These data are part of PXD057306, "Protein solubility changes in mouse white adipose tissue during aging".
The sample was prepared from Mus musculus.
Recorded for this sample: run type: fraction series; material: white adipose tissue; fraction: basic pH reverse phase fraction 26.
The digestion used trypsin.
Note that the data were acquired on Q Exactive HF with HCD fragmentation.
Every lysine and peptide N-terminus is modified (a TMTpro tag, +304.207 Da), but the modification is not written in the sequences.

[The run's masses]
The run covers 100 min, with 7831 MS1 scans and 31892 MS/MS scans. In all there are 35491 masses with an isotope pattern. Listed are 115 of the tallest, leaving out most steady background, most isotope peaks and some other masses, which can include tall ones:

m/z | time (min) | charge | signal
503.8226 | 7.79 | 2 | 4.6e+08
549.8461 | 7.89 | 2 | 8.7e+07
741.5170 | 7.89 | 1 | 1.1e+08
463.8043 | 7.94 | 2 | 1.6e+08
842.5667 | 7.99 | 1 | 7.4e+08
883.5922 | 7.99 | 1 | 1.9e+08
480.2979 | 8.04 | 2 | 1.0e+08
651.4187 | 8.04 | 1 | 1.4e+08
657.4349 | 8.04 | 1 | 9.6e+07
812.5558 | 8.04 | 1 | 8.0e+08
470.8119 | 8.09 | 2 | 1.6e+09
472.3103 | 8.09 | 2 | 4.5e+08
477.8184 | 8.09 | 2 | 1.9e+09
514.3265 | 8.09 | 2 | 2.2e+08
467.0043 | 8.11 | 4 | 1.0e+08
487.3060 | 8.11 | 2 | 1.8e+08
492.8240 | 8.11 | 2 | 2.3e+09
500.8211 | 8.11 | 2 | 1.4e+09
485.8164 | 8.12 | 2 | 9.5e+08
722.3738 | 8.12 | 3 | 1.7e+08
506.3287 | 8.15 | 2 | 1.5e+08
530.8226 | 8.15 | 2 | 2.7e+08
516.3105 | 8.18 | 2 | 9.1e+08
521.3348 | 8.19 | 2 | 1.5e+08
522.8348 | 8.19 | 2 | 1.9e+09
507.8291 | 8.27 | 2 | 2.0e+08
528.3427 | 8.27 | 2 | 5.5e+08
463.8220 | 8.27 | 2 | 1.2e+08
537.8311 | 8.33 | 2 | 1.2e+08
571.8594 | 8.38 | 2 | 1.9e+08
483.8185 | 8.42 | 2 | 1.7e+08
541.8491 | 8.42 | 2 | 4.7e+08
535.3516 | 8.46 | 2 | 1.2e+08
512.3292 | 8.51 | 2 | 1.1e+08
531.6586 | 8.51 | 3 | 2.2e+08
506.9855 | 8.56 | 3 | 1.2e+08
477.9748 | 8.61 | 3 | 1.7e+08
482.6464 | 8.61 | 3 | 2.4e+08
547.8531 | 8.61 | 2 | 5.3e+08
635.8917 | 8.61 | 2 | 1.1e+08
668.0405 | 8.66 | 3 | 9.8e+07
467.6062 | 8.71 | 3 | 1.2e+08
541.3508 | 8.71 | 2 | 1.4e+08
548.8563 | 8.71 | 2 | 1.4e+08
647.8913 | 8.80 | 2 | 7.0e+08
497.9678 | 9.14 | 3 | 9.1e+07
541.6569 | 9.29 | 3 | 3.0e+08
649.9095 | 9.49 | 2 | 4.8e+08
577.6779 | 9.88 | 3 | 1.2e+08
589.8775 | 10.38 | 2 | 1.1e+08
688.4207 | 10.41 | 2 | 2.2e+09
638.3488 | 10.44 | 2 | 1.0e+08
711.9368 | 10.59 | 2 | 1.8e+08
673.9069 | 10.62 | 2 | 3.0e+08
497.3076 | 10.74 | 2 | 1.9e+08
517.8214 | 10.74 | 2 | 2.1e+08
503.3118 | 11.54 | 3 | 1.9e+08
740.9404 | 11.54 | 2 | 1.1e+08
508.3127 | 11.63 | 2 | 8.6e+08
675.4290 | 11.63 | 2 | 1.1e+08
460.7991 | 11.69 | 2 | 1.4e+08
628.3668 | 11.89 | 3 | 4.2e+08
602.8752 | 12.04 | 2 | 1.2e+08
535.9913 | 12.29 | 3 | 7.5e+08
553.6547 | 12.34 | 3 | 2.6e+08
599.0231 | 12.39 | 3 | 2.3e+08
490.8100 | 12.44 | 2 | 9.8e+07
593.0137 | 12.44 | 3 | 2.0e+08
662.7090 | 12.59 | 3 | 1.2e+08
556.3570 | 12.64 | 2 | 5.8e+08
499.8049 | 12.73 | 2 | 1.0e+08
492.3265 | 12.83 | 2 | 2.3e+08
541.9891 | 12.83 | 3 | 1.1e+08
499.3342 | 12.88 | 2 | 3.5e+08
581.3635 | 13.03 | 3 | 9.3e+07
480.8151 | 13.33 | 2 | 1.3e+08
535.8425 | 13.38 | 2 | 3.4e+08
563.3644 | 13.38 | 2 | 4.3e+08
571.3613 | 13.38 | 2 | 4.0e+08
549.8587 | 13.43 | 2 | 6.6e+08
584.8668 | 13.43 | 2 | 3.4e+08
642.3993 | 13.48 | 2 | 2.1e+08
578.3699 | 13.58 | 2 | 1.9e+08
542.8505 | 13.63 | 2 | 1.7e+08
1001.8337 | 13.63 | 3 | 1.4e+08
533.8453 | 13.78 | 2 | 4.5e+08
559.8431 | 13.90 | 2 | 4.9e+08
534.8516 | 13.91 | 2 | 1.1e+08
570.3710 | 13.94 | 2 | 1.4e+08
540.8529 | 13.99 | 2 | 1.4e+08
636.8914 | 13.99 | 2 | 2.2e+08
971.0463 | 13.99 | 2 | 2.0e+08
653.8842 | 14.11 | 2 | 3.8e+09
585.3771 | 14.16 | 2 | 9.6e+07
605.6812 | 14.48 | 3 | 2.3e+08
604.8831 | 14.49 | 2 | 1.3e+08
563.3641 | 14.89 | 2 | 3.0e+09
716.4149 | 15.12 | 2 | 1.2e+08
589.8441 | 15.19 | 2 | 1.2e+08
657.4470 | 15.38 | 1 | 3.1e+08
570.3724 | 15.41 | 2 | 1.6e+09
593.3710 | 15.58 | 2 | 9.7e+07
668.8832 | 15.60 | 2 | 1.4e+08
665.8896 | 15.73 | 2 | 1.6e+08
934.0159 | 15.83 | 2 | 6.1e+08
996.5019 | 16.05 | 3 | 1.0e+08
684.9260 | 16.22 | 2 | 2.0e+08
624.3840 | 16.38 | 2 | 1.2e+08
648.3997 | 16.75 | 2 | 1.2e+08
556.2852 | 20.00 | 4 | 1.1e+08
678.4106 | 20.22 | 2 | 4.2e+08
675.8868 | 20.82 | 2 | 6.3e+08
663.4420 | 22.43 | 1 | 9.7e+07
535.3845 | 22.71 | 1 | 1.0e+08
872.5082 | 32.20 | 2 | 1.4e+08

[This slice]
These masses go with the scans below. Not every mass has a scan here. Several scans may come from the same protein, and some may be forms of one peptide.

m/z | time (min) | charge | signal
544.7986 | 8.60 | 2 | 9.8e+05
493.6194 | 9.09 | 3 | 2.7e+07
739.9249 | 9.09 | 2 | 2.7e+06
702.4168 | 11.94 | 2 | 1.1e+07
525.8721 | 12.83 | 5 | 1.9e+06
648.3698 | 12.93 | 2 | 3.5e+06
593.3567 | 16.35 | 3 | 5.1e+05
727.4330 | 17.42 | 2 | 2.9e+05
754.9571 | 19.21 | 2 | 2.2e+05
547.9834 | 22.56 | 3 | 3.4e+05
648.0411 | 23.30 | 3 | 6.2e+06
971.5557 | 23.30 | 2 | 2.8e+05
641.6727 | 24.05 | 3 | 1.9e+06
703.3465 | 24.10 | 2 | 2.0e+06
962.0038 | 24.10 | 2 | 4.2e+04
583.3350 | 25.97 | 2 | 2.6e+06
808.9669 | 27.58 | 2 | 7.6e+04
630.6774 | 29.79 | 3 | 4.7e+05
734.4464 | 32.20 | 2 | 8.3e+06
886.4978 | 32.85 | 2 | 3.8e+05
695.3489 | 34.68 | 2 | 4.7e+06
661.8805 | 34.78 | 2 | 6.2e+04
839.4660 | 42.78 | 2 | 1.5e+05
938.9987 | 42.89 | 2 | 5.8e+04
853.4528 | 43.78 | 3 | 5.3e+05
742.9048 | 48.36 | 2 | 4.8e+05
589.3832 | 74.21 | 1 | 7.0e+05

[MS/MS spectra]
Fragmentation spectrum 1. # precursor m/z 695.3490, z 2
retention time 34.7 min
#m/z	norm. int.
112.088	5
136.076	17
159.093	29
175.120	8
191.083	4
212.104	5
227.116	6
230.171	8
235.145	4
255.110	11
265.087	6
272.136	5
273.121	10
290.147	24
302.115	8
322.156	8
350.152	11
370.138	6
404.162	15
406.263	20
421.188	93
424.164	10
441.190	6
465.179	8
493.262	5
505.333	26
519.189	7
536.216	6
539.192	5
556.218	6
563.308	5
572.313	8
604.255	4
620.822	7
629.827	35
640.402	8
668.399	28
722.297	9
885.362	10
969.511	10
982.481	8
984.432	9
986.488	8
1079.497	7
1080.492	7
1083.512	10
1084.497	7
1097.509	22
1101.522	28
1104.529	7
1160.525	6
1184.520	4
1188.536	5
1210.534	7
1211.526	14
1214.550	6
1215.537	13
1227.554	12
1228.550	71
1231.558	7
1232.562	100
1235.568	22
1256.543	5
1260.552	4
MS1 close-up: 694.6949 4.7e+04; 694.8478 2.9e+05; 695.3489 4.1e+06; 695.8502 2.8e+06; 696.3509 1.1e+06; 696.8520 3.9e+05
Interpreted peaks:
* 112.088 = imm(R-NH3)
* 136.076 = imm(Y)
* 159.093 = imm(W)
* 265.087 = y2
* 404.162 = y3-NH3
* 406.263 = b1
* 421.188 = y3
* 465.179 = internal YWD
* 505.333 = b2
* 519.189 = y4-NH3
* 536.216 = y4
* 563.308 = b6^2+
* 620.822 = b7^2+
* 640.402 = a3
* 668.399 = b3
* 722.297 = y5
* 885.362 = y6
* 969.511 = b5
* 984.432 = y7
Putative peptide: TVYWDRDM
ID confidence: 99%

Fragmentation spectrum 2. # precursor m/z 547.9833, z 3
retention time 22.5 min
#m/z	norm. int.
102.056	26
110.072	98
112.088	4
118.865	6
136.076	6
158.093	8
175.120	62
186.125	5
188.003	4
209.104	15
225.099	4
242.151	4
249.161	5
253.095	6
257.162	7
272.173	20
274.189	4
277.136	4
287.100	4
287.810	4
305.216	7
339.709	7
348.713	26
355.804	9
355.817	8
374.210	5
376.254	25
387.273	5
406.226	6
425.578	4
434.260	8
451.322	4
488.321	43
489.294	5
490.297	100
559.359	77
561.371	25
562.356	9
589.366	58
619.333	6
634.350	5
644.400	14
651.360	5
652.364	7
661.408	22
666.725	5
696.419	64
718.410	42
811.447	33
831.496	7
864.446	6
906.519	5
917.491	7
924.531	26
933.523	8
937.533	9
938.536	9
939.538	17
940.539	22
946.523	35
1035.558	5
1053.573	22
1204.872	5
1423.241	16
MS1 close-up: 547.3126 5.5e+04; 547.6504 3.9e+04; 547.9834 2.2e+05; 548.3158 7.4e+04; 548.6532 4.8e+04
Interpreted peaks:
* 102.056 = imm(E)
* 110.072 = imm(H)
* 112.088 = imm(R-NH3)
* 158.093 = y1-NH3
* 175.120 = y1
* 209.104 = internal HA
* 225.099 = internal DH-CO
* 253.095 = internal DH
* 257.162 = y2-NH3
* 274.189 = y2
* 305.216 = tag ion
* 339.709 = y6-H2O^2+
* 348.713 = y6^2+
* 376.254 = b1
* 387.273 = y3
* 406.226 = y7^2+
* 488.321 = y4
* 490.297 = b2
* 559.359 = y5
* 561.371 = a3
* 589.366 = b3
* 619.333 = b9-H2O^2+
* 696.419 = y6
* 718.410 = b4
* 811.447 = y7
* 831.496 = b5
* 906.519 = y8-H2O
* 924.531 = y8
* 946.523 = b6
* 1035.558 = y9-H2O
* 1053.573 = y9
Putative peptide: ANVELDHATLVR
ID confidence: 99%

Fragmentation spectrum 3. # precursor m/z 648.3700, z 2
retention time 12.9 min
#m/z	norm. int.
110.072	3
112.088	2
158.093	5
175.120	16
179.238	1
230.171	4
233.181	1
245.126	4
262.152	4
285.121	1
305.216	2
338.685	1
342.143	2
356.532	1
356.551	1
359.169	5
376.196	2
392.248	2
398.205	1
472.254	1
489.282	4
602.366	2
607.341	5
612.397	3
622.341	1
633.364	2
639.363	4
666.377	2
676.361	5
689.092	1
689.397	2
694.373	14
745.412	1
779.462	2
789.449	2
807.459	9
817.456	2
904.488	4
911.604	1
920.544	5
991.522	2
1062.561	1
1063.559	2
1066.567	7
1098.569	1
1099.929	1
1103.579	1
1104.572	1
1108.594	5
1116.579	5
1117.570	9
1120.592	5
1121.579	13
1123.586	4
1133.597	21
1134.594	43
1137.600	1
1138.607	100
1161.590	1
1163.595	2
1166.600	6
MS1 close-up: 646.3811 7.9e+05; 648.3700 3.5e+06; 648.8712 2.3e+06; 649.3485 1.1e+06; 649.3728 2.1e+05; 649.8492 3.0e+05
Interpreted peaks:
* 112.088 = imm(R-NH3)
* 158.093 = y1-NH3
* 175.120 = y1
* 245.126 = y2-NH3
* 262.152 = y2
* 305.216 = tag ion
* 359.169 = y3-NH3
* 376.196 = y3
* 392.248 = b1
* 472.254 = y4-NH3
* 489.282 = y4
* 602.366 = y5
* 607.341 = b3
* 639.363 = prec-H2O^2+
* 666.377 = a4
* 676.361 = b4-H2O
* 689.397 = y6
* 694.373 = b4
* 779.462 = a5
* 789.449 = b5-H2O
* 807.459 = b5
* 817.456 = y7
* 904.488 = y8
* 920.544 = b6
Putative peptide: SSQSLLNSR
ID confidence: 99%

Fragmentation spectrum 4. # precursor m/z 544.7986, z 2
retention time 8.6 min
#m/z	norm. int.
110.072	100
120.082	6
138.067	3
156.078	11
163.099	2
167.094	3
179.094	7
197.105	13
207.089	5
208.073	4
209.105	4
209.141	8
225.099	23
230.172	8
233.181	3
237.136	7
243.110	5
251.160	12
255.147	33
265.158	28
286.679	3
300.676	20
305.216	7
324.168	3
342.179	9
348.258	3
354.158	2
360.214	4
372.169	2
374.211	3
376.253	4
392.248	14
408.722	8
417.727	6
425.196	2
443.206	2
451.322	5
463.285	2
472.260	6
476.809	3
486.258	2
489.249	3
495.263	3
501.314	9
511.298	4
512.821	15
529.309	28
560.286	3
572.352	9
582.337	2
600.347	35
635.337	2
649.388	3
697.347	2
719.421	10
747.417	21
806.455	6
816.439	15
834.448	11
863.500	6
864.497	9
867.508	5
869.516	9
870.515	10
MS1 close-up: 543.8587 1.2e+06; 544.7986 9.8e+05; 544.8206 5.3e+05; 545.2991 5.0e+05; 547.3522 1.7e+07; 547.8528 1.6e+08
Interpreted peaks:
* 110.072 = imm(H)
* 120.082 = imm(F)
* 197.105 = internal SH-CO
* 207.089 = internal SH-H2O
* 209.105 = internal HA
* 225.099 = internal SH
* 237.136 = y2-H2O
* 255.147 = y2
* 305.216 = tag ion
* 324.168 = y3-H2O
* 342.179 = y3
* 354.158 = internal FSH-H2O
* 372.169 = internal FSH
* 374.211 = b4^2+
* 392.248 = b1
* 408.722 = b5-H2O^2+
* 417.727 = b5^2+
* 443.206 = internal HAFS
* 486.258 = b6^2+
* 489.249 = y4
* 501.314 = a2
* 511.298 = b2-H2O
* 529.309 = b2
* 560.286 = y5
* 572.352 = a3
* 582.337 = b3-H2O
* 600.347 = b3
* 697.347 = y6
* 719.421 = a4
* 747.417 = b4
* 806.455 = a5
* 816.439 = b5-H2O
* 834.448 = b5
Putative peptide: SHAFSHV
ID confidence: 99%

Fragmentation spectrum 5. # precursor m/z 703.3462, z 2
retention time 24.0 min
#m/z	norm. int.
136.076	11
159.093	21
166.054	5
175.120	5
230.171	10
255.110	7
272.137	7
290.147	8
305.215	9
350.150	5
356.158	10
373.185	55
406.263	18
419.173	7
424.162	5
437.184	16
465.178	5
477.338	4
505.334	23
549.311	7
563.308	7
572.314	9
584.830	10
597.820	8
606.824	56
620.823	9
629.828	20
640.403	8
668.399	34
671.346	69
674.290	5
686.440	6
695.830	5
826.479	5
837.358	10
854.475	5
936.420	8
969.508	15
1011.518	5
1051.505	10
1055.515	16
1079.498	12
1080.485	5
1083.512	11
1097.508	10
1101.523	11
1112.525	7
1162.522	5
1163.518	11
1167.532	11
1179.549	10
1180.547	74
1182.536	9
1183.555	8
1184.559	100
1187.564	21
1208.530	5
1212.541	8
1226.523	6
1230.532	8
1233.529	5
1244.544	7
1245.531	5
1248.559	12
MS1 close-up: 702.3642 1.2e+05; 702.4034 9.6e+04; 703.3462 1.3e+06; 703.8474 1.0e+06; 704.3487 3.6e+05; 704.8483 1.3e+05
Against scan 1, this peptide measures about 15.99 Da heavier. Shared peaks include scan 1's b1, b2, b3, b5, b6^2+ and b7^2+. Moved by the same mass: scan 1's y3 to 437.184.
Interpreted peaks:
* 136.076 = imm(Y)
* 159.093 = imm(W)
* 166.054 = y1
* 305.215 = tag ion
* 373.185 = y3-CH4SO
* 406.263 = b1
* 419.173 = y3-H2O
* 437.184 = y3
* 477.338 = a2
* 505.334 = b2
* 563.308 = b6^2+
* 620.823 = b7^2+
* 640.403 = a3
* 668.399 = b3
* 671.346 = prec-CH4SO^2+
* 674.290 = y5-CH4SO
* 826.479 = a4
* 837.358 = y6-CH4SO
* 854.475 = b4
* 969.508 = b5
Putative peptide: TVYWDRDM(+15.99)
ID confidence: 99%

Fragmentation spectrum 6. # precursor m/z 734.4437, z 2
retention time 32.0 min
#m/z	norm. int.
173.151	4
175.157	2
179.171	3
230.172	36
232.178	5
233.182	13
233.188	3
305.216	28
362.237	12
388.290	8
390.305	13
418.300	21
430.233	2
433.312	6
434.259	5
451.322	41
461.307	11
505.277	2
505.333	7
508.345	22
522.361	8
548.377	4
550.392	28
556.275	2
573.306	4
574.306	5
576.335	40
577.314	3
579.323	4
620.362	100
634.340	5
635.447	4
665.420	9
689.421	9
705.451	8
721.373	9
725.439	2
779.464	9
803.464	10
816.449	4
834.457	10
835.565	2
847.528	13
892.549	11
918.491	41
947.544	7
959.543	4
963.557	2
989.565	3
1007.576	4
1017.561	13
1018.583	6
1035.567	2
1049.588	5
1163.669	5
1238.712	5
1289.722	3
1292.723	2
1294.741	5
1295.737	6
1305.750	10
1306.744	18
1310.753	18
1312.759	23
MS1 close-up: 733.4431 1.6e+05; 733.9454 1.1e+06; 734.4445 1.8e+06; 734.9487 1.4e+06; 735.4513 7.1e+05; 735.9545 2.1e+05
Interpreted peaks:
* 305.216 = tag ion
* 362.237 = b1
* 433.312 = a2
* 451.322 = y1
* 461.307 = b2
* 550.392 = y2
* 576.335 = b3
* 665.420 = y3
* 689.421 = b4
* 725.439 = prec-H2O^2+
* 779.464 = y4
* 803.464 = b5
* 892.549 = y5
* 918.491 = b6
* 989.565 = y6-H2O
* 1007.576 = y6
* 1017.561 = b7
Putative peptide: GVDLNDVK
ID confidence: 99%

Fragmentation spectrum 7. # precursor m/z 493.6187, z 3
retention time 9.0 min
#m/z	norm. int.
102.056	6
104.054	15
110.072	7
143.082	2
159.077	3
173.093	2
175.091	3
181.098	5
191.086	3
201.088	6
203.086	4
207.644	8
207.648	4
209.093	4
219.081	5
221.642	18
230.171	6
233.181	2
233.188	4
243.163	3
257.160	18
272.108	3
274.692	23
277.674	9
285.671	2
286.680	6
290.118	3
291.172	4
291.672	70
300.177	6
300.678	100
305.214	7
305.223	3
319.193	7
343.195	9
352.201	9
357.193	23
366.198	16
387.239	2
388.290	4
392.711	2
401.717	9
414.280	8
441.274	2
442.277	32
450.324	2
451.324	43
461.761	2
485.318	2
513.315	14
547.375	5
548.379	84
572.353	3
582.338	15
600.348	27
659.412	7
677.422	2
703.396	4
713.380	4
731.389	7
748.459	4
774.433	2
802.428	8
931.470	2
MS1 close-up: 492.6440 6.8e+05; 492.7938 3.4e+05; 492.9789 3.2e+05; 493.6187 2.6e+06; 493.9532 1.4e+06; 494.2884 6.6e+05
Interpreted peaks:
* 102.056 = imm(E)
* 104.054 = imm(M)
* 110.072 = imm(H)
* 159.077 = internal AS
* 173.093 = internal AE-CO
* 175.091 = internal MA-CO
* 191.086 = internal SM-CO
* 201.088 = internal AE
* 203.086 = internal MA
* 219.081 = internal SM
* 221.642 = b1^2+
* 257.160 = b2^2+
* 272.108 = internal ASM-H2O
* 274.692 = y2^2+
* 290.118 = internal ASM
* 291.672 = b3-H2O^2+
* 300.678 = b3^2+
* 357.193 = b4-H2O^2+
* 366.198 = b4^2+
* 392.711 = b5-H2O^2+
* 401.717 = b5^2+
* 414.280 = a1
* 442.277 = b1
* 451.324 = y1
* 485.318 = a2
* 513.315 = b2
* 548.379 = y2
* 572.353 = a3
* 582.338 = b3-H2O
* 600.348 = b3
* 659.412 = y3-H2O
* 677.422 = y3
* 703.396 = a4
* 713.380 = b4-H2O
* 731.389 = b4
* 748.459 = y4
* 774.433 = a5
* 802.428 = b5
* 931.470 = b6
Putative peptide: HASMAEPK
ID confidence: 99%

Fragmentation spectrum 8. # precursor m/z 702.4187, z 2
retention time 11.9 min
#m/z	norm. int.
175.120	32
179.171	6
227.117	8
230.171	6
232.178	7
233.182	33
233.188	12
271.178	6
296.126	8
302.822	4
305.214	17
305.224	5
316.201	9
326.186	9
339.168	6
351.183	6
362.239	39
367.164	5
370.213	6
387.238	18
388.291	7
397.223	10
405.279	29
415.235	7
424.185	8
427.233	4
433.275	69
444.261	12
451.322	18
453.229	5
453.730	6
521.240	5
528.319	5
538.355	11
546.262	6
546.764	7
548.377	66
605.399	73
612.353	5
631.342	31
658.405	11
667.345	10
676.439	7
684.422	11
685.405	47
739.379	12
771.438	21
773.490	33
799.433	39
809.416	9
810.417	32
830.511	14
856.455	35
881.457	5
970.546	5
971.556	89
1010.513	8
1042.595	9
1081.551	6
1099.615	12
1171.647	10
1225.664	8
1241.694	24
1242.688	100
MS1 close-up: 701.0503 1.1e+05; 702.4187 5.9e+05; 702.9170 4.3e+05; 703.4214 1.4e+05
Interpreted peaks:
* 305.214 = tag ion
* 362.239 = b1
* 367.164 = internal DPGP
* 451.322 = y1
* 548.377 = y2
* 605.399 = y3
* 631.342 = b4
* 676.439 = y4
* 771.438 = a6
* 773.490 = y5
* 799.433 = b6
* 830.511 = y6
* 856.455 = b7
* 1042.595 = y8
Putative peptide: GDPGPAGPK
ID confidence: 65%
Other possibilities: GDPGAPGPK (10%)
Two adjacent residues could be the other way round.

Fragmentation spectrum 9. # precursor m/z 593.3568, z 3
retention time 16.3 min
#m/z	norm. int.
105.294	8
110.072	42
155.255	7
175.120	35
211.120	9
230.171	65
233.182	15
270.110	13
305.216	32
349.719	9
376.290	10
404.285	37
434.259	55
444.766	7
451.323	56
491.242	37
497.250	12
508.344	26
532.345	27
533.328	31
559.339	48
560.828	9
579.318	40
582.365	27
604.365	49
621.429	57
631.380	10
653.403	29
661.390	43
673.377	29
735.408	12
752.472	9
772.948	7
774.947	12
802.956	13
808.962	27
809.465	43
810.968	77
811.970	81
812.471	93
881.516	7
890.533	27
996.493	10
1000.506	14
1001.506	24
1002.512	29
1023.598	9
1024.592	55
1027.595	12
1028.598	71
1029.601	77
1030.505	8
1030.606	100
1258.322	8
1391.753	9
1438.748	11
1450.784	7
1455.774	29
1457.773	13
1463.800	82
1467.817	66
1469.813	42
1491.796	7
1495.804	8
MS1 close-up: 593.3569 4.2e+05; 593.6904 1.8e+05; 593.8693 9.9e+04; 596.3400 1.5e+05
Interpreted peaks:
* 270.110 = internal PGD
* 305.216 = tag ion
* 376.290 = a1
* 404.285 = b1
* 444.766 = b5^2+
* 451.323 = y1
* 508.344 = y2
* 532.345 = b2
* 559.339 = y8^2+
* 579.318 = b8^2+
* 621.429 = y3
* 661.390 = b3
* 890.533 = y6
* 1024.592 = b7-H2O
* 1029.601 = y7-NH3
* 1030.606 = y7-NH3 iso1
Putative peptide: VQEARPGDLGK
ID confidence: 99%

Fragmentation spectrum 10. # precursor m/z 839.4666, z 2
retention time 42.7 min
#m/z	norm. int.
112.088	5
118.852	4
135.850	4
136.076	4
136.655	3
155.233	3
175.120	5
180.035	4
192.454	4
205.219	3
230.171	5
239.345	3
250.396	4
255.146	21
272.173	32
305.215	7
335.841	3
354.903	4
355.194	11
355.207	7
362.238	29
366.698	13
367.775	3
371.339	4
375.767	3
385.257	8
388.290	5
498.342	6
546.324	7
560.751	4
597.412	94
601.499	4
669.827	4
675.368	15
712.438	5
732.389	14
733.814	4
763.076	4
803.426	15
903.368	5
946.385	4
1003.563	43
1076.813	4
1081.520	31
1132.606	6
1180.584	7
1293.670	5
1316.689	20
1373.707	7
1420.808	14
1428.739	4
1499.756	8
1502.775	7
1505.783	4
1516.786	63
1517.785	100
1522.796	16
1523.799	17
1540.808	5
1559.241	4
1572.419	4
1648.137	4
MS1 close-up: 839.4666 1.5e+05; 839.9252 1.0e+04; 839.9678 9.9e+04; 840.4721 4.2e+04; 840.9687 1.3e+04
Interpreted peaks:
* 112.088 = imm(R-NH3)
* 136.076 = imm(Y)
* 175.120 = y1
* 255.146 = y2-NH3
* 272.173 = y2
* 305.215 = tag ion
* 362.238 = b1
* 385.257 = y3
* 498.342 = y4
* 546.324 = b3
* 597.412 = y5
* 675.368 = b4
* 712.438 = y6
* 732.389 = b5
* 803.426 = b6
* 1003.563 = y9
* 1081.520 = b8
* 1132.606 = y10
* 1180.584 = b9
* 1293.670 = b10
* 1316.689 = y12
Putative peptide: GPSEGAYDVILPR
ID confidence: 99%

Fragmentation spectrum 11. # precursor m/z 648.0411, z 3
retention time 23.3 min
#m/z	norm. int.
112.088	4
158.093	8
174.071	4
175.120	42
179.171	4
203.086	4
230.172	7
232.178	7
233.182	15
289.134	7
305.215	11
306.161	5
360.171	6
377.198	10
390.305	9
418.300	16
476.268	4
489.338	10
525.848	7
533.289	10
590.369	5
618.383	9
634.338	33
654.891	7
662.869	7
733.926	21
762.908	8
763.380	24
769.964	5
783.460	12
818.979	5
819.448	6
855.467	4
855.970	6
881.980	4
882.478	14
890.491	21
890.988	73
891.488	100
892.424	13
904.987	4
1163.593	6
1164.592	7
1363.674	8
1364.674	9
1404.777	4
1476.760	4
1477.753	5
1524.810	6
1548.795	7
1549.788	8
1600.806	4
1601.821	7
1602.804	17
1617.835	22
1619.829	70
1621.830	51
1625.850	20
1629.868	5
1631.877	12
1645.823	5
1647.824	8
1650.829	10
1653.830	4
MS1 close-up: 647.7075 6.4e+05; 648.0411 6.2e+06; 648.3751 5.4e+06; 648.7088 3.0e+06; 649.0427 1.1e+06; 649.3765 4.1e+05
Interpreted peaks:
* 112.088 = imm(R-NH3)
* 158.093 = y1-NH3
* 175.120 = y1
* 289.134 = y2-NH3
* 305.215 = tag ion
* 306.161 = y2
* 360.171 = y3-NH3
* 377.198 = y3
* 390.305 = a1
* 418.300 = b1
* 476.268 = y4
* 489.338 = b2
* 525.848 = b4^2+
* 533.289 = y5
* 590.369 = b5^2+
* 618.383 = b3
* 634.338 = y6
* 654.891 = b6^2+
* 662.869 = y9^2+
* 733.926 = b8^2+
* 762.908 = y11^2+
* 763.380 = y7
* 783.460 = b9^2+
* 818.979 = b10^2+
* 892.424 = y8
* 1524.810 = y11
Putative peptide: LAEKEETGVAMR
ID confidence: 99%

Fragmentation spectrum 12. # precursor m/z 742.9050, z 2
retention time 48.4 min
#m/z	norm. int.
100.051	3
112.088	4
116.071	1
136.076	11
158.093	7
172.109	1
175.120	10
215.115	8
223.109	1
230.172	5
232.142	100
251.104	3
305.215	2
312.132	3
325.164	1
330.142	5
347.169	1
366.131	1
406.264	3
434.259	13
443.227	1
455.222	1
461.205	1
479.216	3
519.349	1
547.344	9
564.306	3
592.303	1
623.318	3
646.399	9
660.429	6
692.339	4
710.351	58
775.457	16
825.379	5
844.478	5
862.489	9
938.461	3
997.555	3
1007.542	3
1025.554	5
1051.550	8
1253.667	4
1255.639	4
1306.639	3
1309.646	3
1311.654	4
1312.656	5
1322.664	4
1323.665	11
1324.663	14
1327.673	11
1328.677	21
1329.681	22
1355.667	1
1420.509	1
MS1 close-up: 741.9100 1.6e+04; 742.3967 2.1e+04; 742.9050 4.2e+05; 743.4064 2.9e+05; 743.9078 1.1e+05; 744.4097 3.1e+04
Interpreted peaks:
* 112.088 = imm(R-NH3)
* 136.076 = imm(Y)
* 158.093 = y1-NH3
* 175.120 = y1
* 215.115 = y2-NH3
* 223.109 = internal SY-CO
* 232.142 = y2
* 251.104 = internal SY
* 305.215 = tag ion
* 330.142 = y3-NH3
* 347.169 = y3
* 366.131 = internal DSY
* 406.264 = a1
* 434.259 = b1
* 443.227 = y4-NH3
* 479.216 = internal LDSY
* 519.349 = a2
* 547.344 = b2
* 623.318 = y5
* 660.429 = b3
* 692.339 = y6-H2O
* 710.351 = y6
* 775.457 = b4
* 825.379 = y7
* 844.478 = b5-H2O
* 862.489 = b5
* 938.461 = y8
* 997.555 = a6
* 1007.542 = b6-H2O
* 1025.554 = b6
* 1051.550 = y9
* 1253.667 = b8
Putative peptide: ELLDSYIDGR
ID confidence: 99%

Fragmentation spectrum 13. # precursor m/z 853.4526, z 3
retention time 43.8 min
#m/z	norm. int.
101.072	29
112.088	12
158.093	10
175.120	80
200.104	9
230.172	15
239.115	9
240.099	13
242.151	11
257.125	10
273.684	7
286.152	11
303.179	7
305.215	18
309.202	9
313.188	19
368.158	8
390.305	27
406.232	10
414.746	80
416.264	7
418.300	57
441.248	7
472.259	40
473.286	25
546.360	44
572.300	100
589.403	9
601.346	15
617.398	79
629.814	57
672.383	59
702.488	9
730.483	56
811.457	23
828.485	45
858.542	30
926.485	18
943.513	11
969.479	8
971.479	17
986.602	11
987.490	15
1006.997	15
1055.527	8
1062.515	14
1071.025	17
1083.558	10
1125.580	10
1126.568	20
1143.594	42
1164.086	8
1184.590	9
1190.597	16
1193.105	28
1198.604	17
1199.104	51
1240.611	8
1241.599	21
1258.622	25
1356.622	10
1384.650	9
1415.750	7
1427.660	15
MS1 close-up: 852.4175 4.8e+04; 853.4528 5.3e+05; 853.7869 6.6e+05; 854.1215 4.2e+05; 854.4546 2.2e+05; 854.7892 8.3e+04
Interpreted peaks:
* 101.072 = imm(Q)
* 112.088 = imm(R-NH3)
* 158.093 = y1-NH3
* 175.120 = y1
* 200.104 = internal QA
* 242.151 = internal LQ
* 257.125 = internal QQ
* 286.152 = y2-NH3
* 303.179 = y2
* 305.215 = tag ion
* 313.188 = internal QAL
* 390.305 = a1
* 406.232 = y7-NH3^2+
* 414.746 = y7^2+
* 416.264 = y3
* 418.300 = b1
* 441.248 = internal QALQ
* 472.259 = y8^2+
* 473.286 = y4
* 546.360 = b2
* 572.300 = y10^2+
* 589.403 = a3
* 601.346 = y5
* 617.398 = b3
* 629.814 = y11^2+
* 672.383 = y6
* 702.488 = a4
* 730.483 = b4
* 811.457 = y7-NH3
* 828.485 = y7
* 858.542 = b5
* 926.485 = y8-NH3
* 943.513 = y8
* 971.479 = y17^2+
* 986.602 = b6
* 1006.997 = y18^2+
* 1055.527 = y9-NH3
* 1062.515 = y19-NH3^2+
* 1071.025 = y19^2+
* 1125.580 = y10-H2O
* 1126.568 = y10-NH3
* 1143.594 = y10
* 1240.611 = y11-H2O
* 1241.599 = y11-NH3
* 1258.622 = y11
* 1356.622 = y12-NH3
* 1415.750 = b10
* 1427.660 = y13-NH3
Putative peptide: IQALQQQADDAEDRAQGLQR
ID confidence: 99%

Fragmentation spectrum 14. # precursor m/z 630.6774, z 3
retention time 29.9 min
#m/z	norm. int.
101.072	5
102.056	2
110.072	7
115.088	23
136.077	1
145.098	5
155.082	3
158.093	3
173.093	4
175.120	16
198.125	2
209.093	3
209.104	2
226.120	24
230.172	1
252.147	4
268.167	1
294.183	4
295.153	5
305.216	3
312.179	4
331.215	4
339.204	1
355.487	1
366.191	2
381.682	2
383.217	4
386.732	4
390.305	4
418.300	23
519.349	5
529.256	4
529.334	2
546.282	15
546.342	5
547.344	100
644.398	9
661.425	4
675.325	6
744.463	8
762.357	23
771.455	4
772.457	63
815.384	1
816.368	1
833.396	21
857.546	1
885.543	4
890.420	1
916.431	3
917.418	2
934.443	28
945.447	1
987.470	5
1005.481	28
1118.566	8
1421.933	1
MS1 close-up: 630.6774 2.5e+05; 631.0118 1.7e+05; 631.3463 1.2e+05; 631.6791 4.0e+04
Interpreted peaks:
* 101.072 = imm(Q)
* 102.056 = imm(E)
* 110.072 = imm(H)
* 136.077 = imm(Y)
* 145.098 = internal AT-CO
* 155.082 = internal AT-H2O
* 158.093 = y1-NH3
* 173.093 = internal AT
* 175.120 = y1
* 198.125 = internal PQ-CO
* 209.104 = internal AH
* 226.120 = internal PQ
* 295.153 = y2-NH3
* 305.216 = tag ion
* 312.179 = y2
* 339.204 = internal PQI
* 366.191 = y3-NH3
* 381.682 = y6^2+
* 383.217 = y3
* 390.305 = a1
* 418.300 = b1
* 519.349 = a2
* 529.256 = y4-NH3
* 529.334 = b2-H2O
* 546.282 = y4
* 547.344 = b2
* 644.398 = b3
* 675.325 = y5
* 744.463 = a4
* 762.357 = y6
* 772.457 = b4
* 815.384 = y7-H2O
* 816.368 = y7-NH3
* 833.396 = y7
* 857.546 = a5
* 885.543 = b5
* 916.431 = y8-H2O
* 917.418 = y8-NH3
* 934.443 = y8
* 987.470 = y9-H2O
* 1005.481 = y9
* 1118.566 = y10
Putative peptide: LEPQIATASEYAHR
ID confidence: 99%

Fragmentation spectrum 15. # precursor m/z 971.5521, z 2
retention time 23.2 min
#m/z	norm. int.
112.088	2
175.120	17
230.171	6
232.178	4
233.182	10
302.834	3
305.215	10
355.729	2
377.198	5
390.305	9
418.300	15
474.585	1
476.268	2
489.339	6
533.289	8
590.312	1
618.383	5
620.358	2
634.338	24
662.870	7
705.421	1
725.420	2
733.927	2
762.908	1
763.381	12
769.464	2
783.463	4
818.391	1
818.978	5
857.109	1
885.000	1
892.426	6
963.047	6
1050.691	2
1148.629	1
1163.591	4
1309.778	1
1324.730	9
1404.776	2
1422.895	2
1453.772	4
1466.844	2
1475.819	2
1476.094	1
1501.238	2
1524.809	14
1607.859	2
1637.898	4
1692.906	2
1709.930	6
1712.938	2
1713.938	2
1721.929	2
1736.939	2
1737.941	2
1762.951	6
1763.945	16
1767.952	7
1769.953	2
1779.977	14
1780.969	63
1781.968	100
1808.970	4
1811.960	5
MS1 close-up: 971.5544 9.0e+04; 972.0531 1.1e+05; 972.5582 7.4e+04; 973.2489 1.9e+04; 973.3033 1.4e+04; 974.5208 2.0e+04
Same neutral mass as scan 11, in a different charge state and at about the same time. The peaks in common include that scan's y4, y5, y6, y7, y8, y9^2+, y11 and y11^2+.
Interpreted peaks:
* 112.088 = imm(R-NH3)
* 175.120 = y1
* 305.215 = tag ion
* 377.198 = y3
* 390.305 = a1
* 418.300 = b1
* 476.268 = y4
* 489.339 = b2
* 533.289 = y5
* 618.383 = b3
* 634.338 = y6
* 662.870 = y9^2+
* 705.421 = b7^2+
* 733.927 = b8^2+
* 762.908 = y11^2+
* 763.381 = y7
* 783.463 = b9^2+
* 818.978 = b10^2+
* 892.426 = y8
* 963.047 = prec-NH3^2+
* 1050.691 = b4
* 1324.730 = y9
* 1453.772 = y10
* 1466.844 = b8
* 1524.809 = y11
Putative peptide: LAEKEETGVAMR
ID confidence: 90%

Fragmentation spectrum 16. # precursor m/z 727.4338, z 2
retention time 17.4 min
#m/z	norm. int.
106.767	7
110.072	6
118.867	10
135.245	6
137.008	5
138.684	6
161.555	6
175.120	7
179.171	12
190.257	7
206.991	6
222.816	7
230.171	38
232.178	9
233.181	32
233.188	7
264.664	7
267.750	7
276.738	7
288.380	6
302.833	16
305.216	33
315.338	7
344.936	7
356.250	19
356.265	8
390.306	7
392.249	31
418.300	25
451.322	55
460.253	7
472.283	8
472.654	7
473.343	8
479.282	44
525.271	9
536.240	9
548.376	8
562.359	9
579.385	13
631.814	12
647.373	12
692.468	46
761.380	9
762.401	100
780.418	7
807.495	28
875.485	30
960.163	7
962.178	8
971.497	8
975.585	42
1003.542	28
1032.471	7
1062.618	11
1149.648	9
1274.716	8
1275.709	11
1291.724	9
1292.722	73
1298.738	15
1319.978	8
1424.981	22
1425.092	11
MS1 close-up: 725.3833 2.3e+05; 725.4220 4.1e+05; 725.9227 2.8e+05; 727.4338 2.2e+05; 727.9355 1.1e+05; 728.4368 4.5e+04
Interpreted peaks:
* 305.216 = tag ion
* 392.249 = b1
* 451.322 = y1
* 479.282 = b2
* 525.271 = internal PADLQ
* 562.359 = y2-NH3
* 579.385 = y2
* 647.373 = b4
* 692.468 = y3
* 762.401 = b5
* 807.495 = y4
* 875.485 = b6
* 975.585 = y6
* 1003.542 = b7
* 1062.618 = y7
Putative peptide: SSPADLQK
ID confidence: 99%

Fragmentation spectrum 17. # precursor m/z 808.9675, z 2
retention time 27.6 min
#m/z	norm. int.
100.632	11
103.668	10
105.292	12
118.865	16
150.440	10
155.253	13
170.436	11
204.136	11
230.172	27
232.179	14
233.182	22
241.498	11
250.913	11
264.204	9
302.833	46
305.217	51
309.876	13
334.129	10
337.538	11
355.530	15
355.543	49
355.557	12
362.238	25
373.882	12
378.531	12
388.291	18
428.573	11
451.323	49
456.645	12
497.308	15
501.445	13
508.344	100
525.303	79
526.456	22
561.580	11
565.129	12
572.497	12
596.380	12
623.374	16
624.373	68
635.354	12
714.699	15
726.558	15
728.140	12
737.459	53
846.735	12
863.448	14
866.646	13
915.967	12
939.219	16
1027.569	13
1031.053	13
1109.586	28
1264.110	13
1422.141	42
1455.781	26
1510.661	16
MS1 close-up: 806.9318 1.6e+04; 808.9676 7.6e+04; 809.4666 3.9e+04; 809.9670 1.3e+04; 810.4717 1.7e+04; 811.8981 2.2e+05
Interpreted peaks:
* 305.217 = tag ion
* 362.238 = b1
* 451.323 = y1
* 497.308 = a2
* 508.344 = y2
* 525.303 = b2
* 596.380 = a3
* 623.374 = y3
* 624.373 = b3
* 737.459 = b4
* 863.448 = y5-NH3
* 1109.586 = b7
Putative peptide: GYVLQEDGK
ID confidence: 99%

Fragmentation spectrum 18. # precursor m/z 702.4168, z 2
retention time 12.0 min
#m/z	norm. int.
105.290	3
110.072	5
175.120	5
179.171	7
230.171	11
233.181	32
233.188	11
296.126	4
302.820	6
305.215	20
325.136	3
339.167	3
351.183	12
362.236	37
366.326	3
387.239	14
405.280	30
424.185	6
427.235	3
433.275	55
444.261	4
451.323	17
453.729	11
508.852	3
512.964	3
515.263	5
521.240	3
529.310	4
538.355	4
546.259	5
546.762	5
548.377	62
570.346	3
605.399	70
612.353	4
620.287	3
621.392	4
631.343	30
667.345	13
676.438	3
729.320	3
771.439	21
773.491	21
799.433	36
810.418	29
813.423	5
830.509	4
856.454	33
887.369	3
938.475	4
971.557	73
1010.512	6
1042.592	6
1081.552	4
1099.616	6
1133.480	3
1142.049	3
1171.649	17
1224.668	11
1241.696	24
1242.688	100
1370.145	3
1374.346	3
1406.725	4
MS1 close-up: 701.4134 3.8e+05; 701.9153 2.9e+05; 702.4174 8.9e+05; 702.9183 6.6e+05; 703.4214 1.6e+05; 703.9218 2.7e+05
Interpreted peaks:
* 305.215 = tag ion
* 362.236 = b1
* 451.323 = y1
* 548.377 = y2
* 605.399 = y3
* 631.343 = b4
* 676.438 = y4
* 771.439 = a6
* 773.491 = y5
* 799.433 = b6
* 830.509 = y6
* 856.454 = b7
* 1042.592 = y8
Putative peptide: GDPGPAGPK
ID confidence: 60%
Other possibilities: GDPGAPGPK (15%)
Two adjacent residues could be the other way round.

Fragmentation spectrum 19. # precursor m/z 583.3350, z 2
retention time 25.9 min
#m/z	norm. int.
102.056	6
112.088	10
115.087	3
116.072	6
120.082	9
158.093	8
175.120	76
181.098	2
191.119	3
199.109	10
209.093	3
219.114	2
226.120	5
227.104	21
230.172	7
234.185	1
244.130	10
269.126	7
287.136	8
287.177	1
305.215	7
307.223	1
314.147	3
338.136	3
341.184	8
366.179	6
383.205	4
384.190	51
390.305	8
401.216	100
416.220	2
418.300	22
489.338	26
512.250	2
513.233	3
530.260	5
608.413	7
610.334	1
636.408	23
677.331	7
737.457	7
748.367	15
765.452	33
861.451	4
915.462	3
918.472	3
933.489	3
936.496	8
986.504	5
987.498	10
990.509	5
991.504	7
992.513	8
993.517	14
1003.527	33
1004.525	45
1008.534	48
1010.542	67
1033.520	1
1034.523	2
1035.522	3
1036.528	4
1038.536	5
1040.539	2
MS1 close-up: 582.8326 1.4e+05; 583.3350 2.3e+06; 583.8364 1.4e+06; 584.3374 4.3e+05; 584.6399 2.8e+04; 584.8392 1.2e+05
Interpreted peaks:
* 102.056 = imm(E)
* 112.088 = imm(R-NH3)
* 120.082 = imm(F)
* 158.093 = y1-NH3
* 175.120 = y1
* 191.119 = internal AF-CO
* 199.109 = internal EP-CO
* 209.093 = internal EP-H2O
* 219.114 = internal AF
* 227.104 = internal EP
* 287.136 = y2-NH3
* 305.215 = tag ion
* 383.205 = y3-H2O
* 384.190 = y3-NH3
* 390.305 = a1
* 401.216 = y3
* 418.300 = b1
* 489.338 = b2
* 512.250 = y4-H2O
* 513.233 = y4-NH3
* 530.260 = y4
* 608.413 = a3
* 636.408 = b3
* 677.331 = y5
* 737.457 = a4
* 748.367 = y6
* 765.452 = b4
Putative peptide: LAFEPER
ID confidence: 98%

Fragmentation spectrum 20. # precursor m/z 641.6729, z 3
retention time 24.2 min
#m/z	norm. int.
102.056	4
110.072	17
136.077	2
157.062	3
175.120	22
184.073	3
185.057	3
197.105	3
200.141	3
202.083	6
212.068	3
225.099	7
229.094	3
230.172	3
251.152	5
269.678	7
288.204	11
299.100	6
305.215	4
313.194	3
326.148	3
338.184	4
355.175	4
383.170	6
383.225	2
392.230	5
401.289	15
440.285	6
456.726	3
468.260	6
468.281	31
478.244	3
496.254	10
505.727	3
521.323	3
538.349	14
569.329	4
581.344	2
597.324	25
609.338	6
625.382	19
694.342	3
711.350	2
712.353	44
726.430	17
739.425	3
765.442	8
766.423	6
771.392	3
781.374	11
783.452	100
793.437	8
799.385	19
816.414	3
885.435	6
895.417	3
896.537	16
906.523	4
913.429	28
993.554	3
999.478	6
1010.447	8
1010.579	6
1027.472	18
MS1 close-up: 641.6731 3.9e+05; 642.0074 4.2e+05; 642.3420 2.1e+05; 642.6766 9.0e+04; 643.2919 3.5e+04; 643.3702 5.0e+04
Interpreted peaks:
* 102.056 = imm(E)
* 110.072 = imm(H)
* 136.077 = imm(Y)
* 175.120 = y1
* 184.073 = internal SN-H2O
* 197.105 = internal SH-CO
* 202.083 = internal SN
* 225.099 = internal SH
* 229.094 = internal NN
* 251.152 = internal HL
* 269.678 = y4^2+
* 288.204 = y2
* 305.215 = tag ion
* 313.194 = y5^2+
* 326.148 = internal TSH
* 338.184 = internal SHL
* 383.170 = internal GTSH
* 383.225 = y7-H2O^2+
* 392.230 = y7^2+
* 401.289 = y3
* 440.285 = a1
* 468.281 = b1
* 521.323 = y4-NH3
* 538.349 = y4
* 569.329 = a2
* 597.324 = b2
* 625.382 = y5
* 694.342 = b3-H2O
* 712.353 = b3
* 726.430 = y6
* 765.442 = y7-H2O
* 766.423 = y7-NH3
* 771.392 = a4
* 781.374 = b4-H2O
* 783.452 = y7
* 799.385 = b4
* 885.435 = a5
* 895.417 = b5-H2O
* 896.537 = y8
* 913.429 = b5
* 993.554 = y9-NH3
* 999.478 = a6
* 1010.447 = b6-NH3
* 1010.579 = y9
* 1027.472 = b6
Putative peptide: YEDSNNLGTSHLLR
ID confidence: 99%

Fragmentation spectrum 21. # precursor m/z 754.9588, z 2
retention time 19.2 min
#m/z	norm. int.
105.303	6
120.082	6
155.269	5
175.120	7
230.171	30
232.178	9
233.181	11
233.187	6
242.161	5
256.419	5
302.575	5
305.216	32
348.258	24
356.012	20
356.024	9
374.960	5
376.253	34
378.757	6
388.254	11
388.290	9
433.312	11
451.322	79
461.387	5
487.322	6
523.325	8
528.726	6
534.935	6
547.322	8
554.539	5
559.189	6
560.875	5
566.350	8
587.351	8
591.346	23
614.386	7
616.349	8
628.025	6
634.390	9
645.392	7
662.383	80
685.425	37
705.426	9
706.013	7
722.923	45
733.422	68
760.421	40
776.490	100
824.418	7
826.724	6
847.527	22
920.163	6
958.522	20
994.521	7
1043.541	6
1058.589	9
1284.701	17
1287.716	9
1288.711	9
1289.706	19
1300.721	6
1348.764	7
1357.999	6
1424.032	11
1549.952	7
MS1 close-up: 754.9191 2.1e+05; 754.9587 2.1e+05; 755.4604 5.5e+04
Interpreted peaks:
* 305.216 = tag ion
* 348.258 = a1
* 376.253 = b1
* 433.312 = y1-H2O
* 451.322 = y1
* 566.350 = y2
* 591.346 = b3
* 634.390 = a4
* 662.383 = b4
* 705.426 = a5
* 733.422 = b5
* 776.490 = y4
* 847.527 = y5
* 1058.589 = b8
Putative peptide: ATNAAPLDK
ID confidence: 98%

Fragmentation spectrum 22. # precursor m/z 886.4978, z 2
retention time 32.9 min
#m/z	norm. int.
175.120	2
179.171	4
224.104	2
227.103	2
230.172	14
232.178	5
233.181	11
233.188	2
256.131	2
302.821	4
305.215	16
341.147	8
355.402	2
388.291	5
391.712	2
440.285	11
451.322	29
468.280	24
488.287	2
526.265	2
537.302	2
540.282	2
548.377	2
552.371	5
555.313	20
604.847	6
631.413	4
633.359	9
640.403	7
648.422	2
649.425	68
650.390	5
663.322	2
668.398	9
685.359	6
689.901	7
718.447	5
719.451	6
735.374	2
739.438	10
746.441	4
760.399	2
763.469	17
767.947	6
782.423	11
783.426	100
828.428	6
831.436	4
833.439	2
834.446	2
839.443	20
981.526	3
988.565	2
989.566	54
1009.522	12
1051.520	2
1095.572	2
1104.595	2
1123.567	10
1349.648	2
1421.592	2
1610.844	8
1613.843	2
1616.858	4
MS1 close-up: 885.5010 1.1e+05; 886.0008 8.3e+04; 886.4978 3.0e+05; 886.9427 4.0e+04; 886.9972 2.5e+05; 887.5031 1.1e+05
Interpreted peaks:
* 227.103 = internal PE
* 305.215 = tag ion
* 341.147 = internal PEN
* 440.285 = a1
* 451.322 = y1
* 468.280 = b1
* 537.302 = b2-H2O
* 552.371 = y2
* 555.313 = b2
* 631.413 = y3-H2O
* 640.403 = a3
* 649.425 = y3
* 650.390 = b3-H2O
* 668.398 = b3
* 746.441 = y4-NH3
* 763.469 = y4
* 783.426 = b4
* 981.526 = a6
* 989.566 = y6
* 1009.522 = b6
* 1095.572 = a7
* 1104.595 = y7
* 1123.567 = b7
Putative peptide: YSLDPENPTK
ID confidence: 99%

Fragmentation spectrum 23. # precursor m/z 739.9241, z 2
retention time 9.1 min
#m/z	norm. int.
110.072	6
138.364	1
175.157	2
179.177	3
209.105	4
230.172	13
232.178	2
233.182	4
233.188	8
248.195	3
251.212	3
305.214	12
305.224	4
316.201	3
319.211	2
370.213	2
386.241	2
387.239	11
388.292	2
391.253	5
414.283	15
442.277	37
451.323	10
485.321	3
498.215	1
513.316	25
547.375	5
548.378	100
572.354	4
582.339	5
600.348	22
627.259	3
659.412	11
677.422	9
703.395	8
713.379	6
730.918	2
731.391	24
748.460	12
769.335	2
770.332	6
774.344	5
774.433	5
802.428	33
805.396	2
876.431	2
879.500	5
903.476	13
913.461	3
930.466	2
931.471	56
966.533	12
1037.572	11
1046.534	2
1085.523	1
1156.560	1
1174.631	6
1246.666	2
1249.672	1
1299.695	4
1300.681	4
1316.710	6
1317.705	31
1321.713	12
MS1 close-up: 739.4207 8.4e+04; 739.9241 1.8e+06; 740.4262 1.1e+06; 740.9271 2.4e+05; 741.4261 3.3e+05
The same neutral mass as scan 7, in a different charge state and at about the same time. Shared peaks include that scan's b3, b4, b5, b6, y1, y2, y3 and y4.
Interpreted peaks:
* 110.072 = imm(H)
* 414.283 = a1
* 442.277 = b1
* 451.323 = y1
* 485.321 = a2
* 513.316 = b2
* 548.378 = y2
* 572.354 = a3
* 582.339 = b3-H2O
* 600.348 = b3
* 659.412 = y3-H2O
* 677.422 = y3
* 703.395 = a4
* 713.379 = b4-H2O
* 730.918 = prec-H2O^2+
* 731.391 = b4
* 748.460 = y4
* 774.433 = a5
* 802.428 = b5
* 879.500 = y5
* 903.476 = a6
* 913.461 = b6-H2O
* 931.471 = b6
* 966.533 = y6
* 1037.572 = y7
Putative peptide: HASMAEPK
ID confidence: 99%

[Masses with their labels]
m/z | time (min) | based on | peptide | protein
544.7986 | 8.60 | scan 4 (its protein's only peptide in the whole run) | SHAFSHV | Pdlim7 (rests on one peptide)
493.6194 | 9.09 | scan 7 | HASMAEPK | B2m
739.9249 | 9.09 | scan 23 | HASMAEPK | B2m
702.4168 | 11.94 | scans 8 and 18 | GDPGPAGPK (uncertain) | -
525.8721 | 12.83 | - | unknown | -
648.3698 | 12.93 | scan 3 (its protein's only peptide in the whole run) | SSQSLLNSR | IgG light chain variable domain (A0A1X9HIL1) (rests on one peptide)
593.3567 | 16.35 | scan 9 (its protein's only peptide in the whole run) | VQEARPGDLGK | Inpp5d (rests on one peptide)
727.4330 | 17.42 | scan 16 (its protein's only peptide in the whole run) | SSPADLQK | Senp7 (rests on one peptide)
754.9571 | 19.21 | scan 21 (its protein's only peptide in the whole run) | ATNAAPLDK | Med1 (rests on one peptide)
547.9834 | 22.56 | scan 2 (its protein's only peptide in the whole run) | ANVELDHATLVR | Tbl2 (rests on one peptide)
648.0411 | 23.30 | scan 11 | LAEKEETGVAMR | Tgm2
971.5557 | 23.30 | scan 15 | LAEKEETGVAMR | Tgm2
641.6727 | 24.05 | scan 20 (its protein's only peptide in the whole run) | YEDSNNLGTSHLLR | Uqcrc2 (rests on one peptide)
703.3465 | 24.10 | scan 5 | TVYWDRDM(+15.99) | B2m
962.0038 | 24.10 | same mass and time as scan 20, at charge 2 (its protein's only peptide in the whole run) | YEDSNNLGTSHLLR | Uqcrc2 (rests on one peptide)
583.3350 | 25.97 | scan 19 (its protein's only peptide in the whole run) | LAFEPER | Azgp1 (rests on one peptide)
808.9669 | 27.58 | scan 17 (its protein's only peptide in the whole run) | GYVLQEDGK | Fbn2 (rests on one peptide)
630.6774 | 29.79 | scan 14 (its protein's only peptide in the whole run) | LEPQIATASEYAHR | Plin3 (rests on one peptide)
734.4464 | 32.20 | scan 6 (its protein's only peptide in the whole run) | GVDLNDVK | C9 (rests on one peptide)
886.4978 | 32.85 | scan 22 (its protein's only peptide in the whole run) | YSLDPENPTK | Rpl17 (rests on one peptide)
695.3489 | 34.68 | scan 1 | TVYWDRDM | B2m
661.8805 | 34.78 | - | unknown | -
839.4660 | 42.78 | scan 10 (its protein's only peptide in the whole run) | GPSEGAYDVILPR | Gprc5c (rests on one peptide)
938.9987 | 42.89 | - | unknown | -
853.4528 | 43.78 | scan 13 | IQALQQQADDAEDRAQGLQR | Tpm4
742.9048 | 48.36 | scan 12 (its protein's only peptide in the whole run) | ELLDSYIDGR | F2 (rests on one peptide)
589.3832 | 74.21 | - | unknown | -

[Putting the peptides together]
- Scans 1, 5, 7 and 23: 2 peptides of Beta-2-microglobulin (B2m, P01887). These scans cover residues 104-119 of its 119 residues.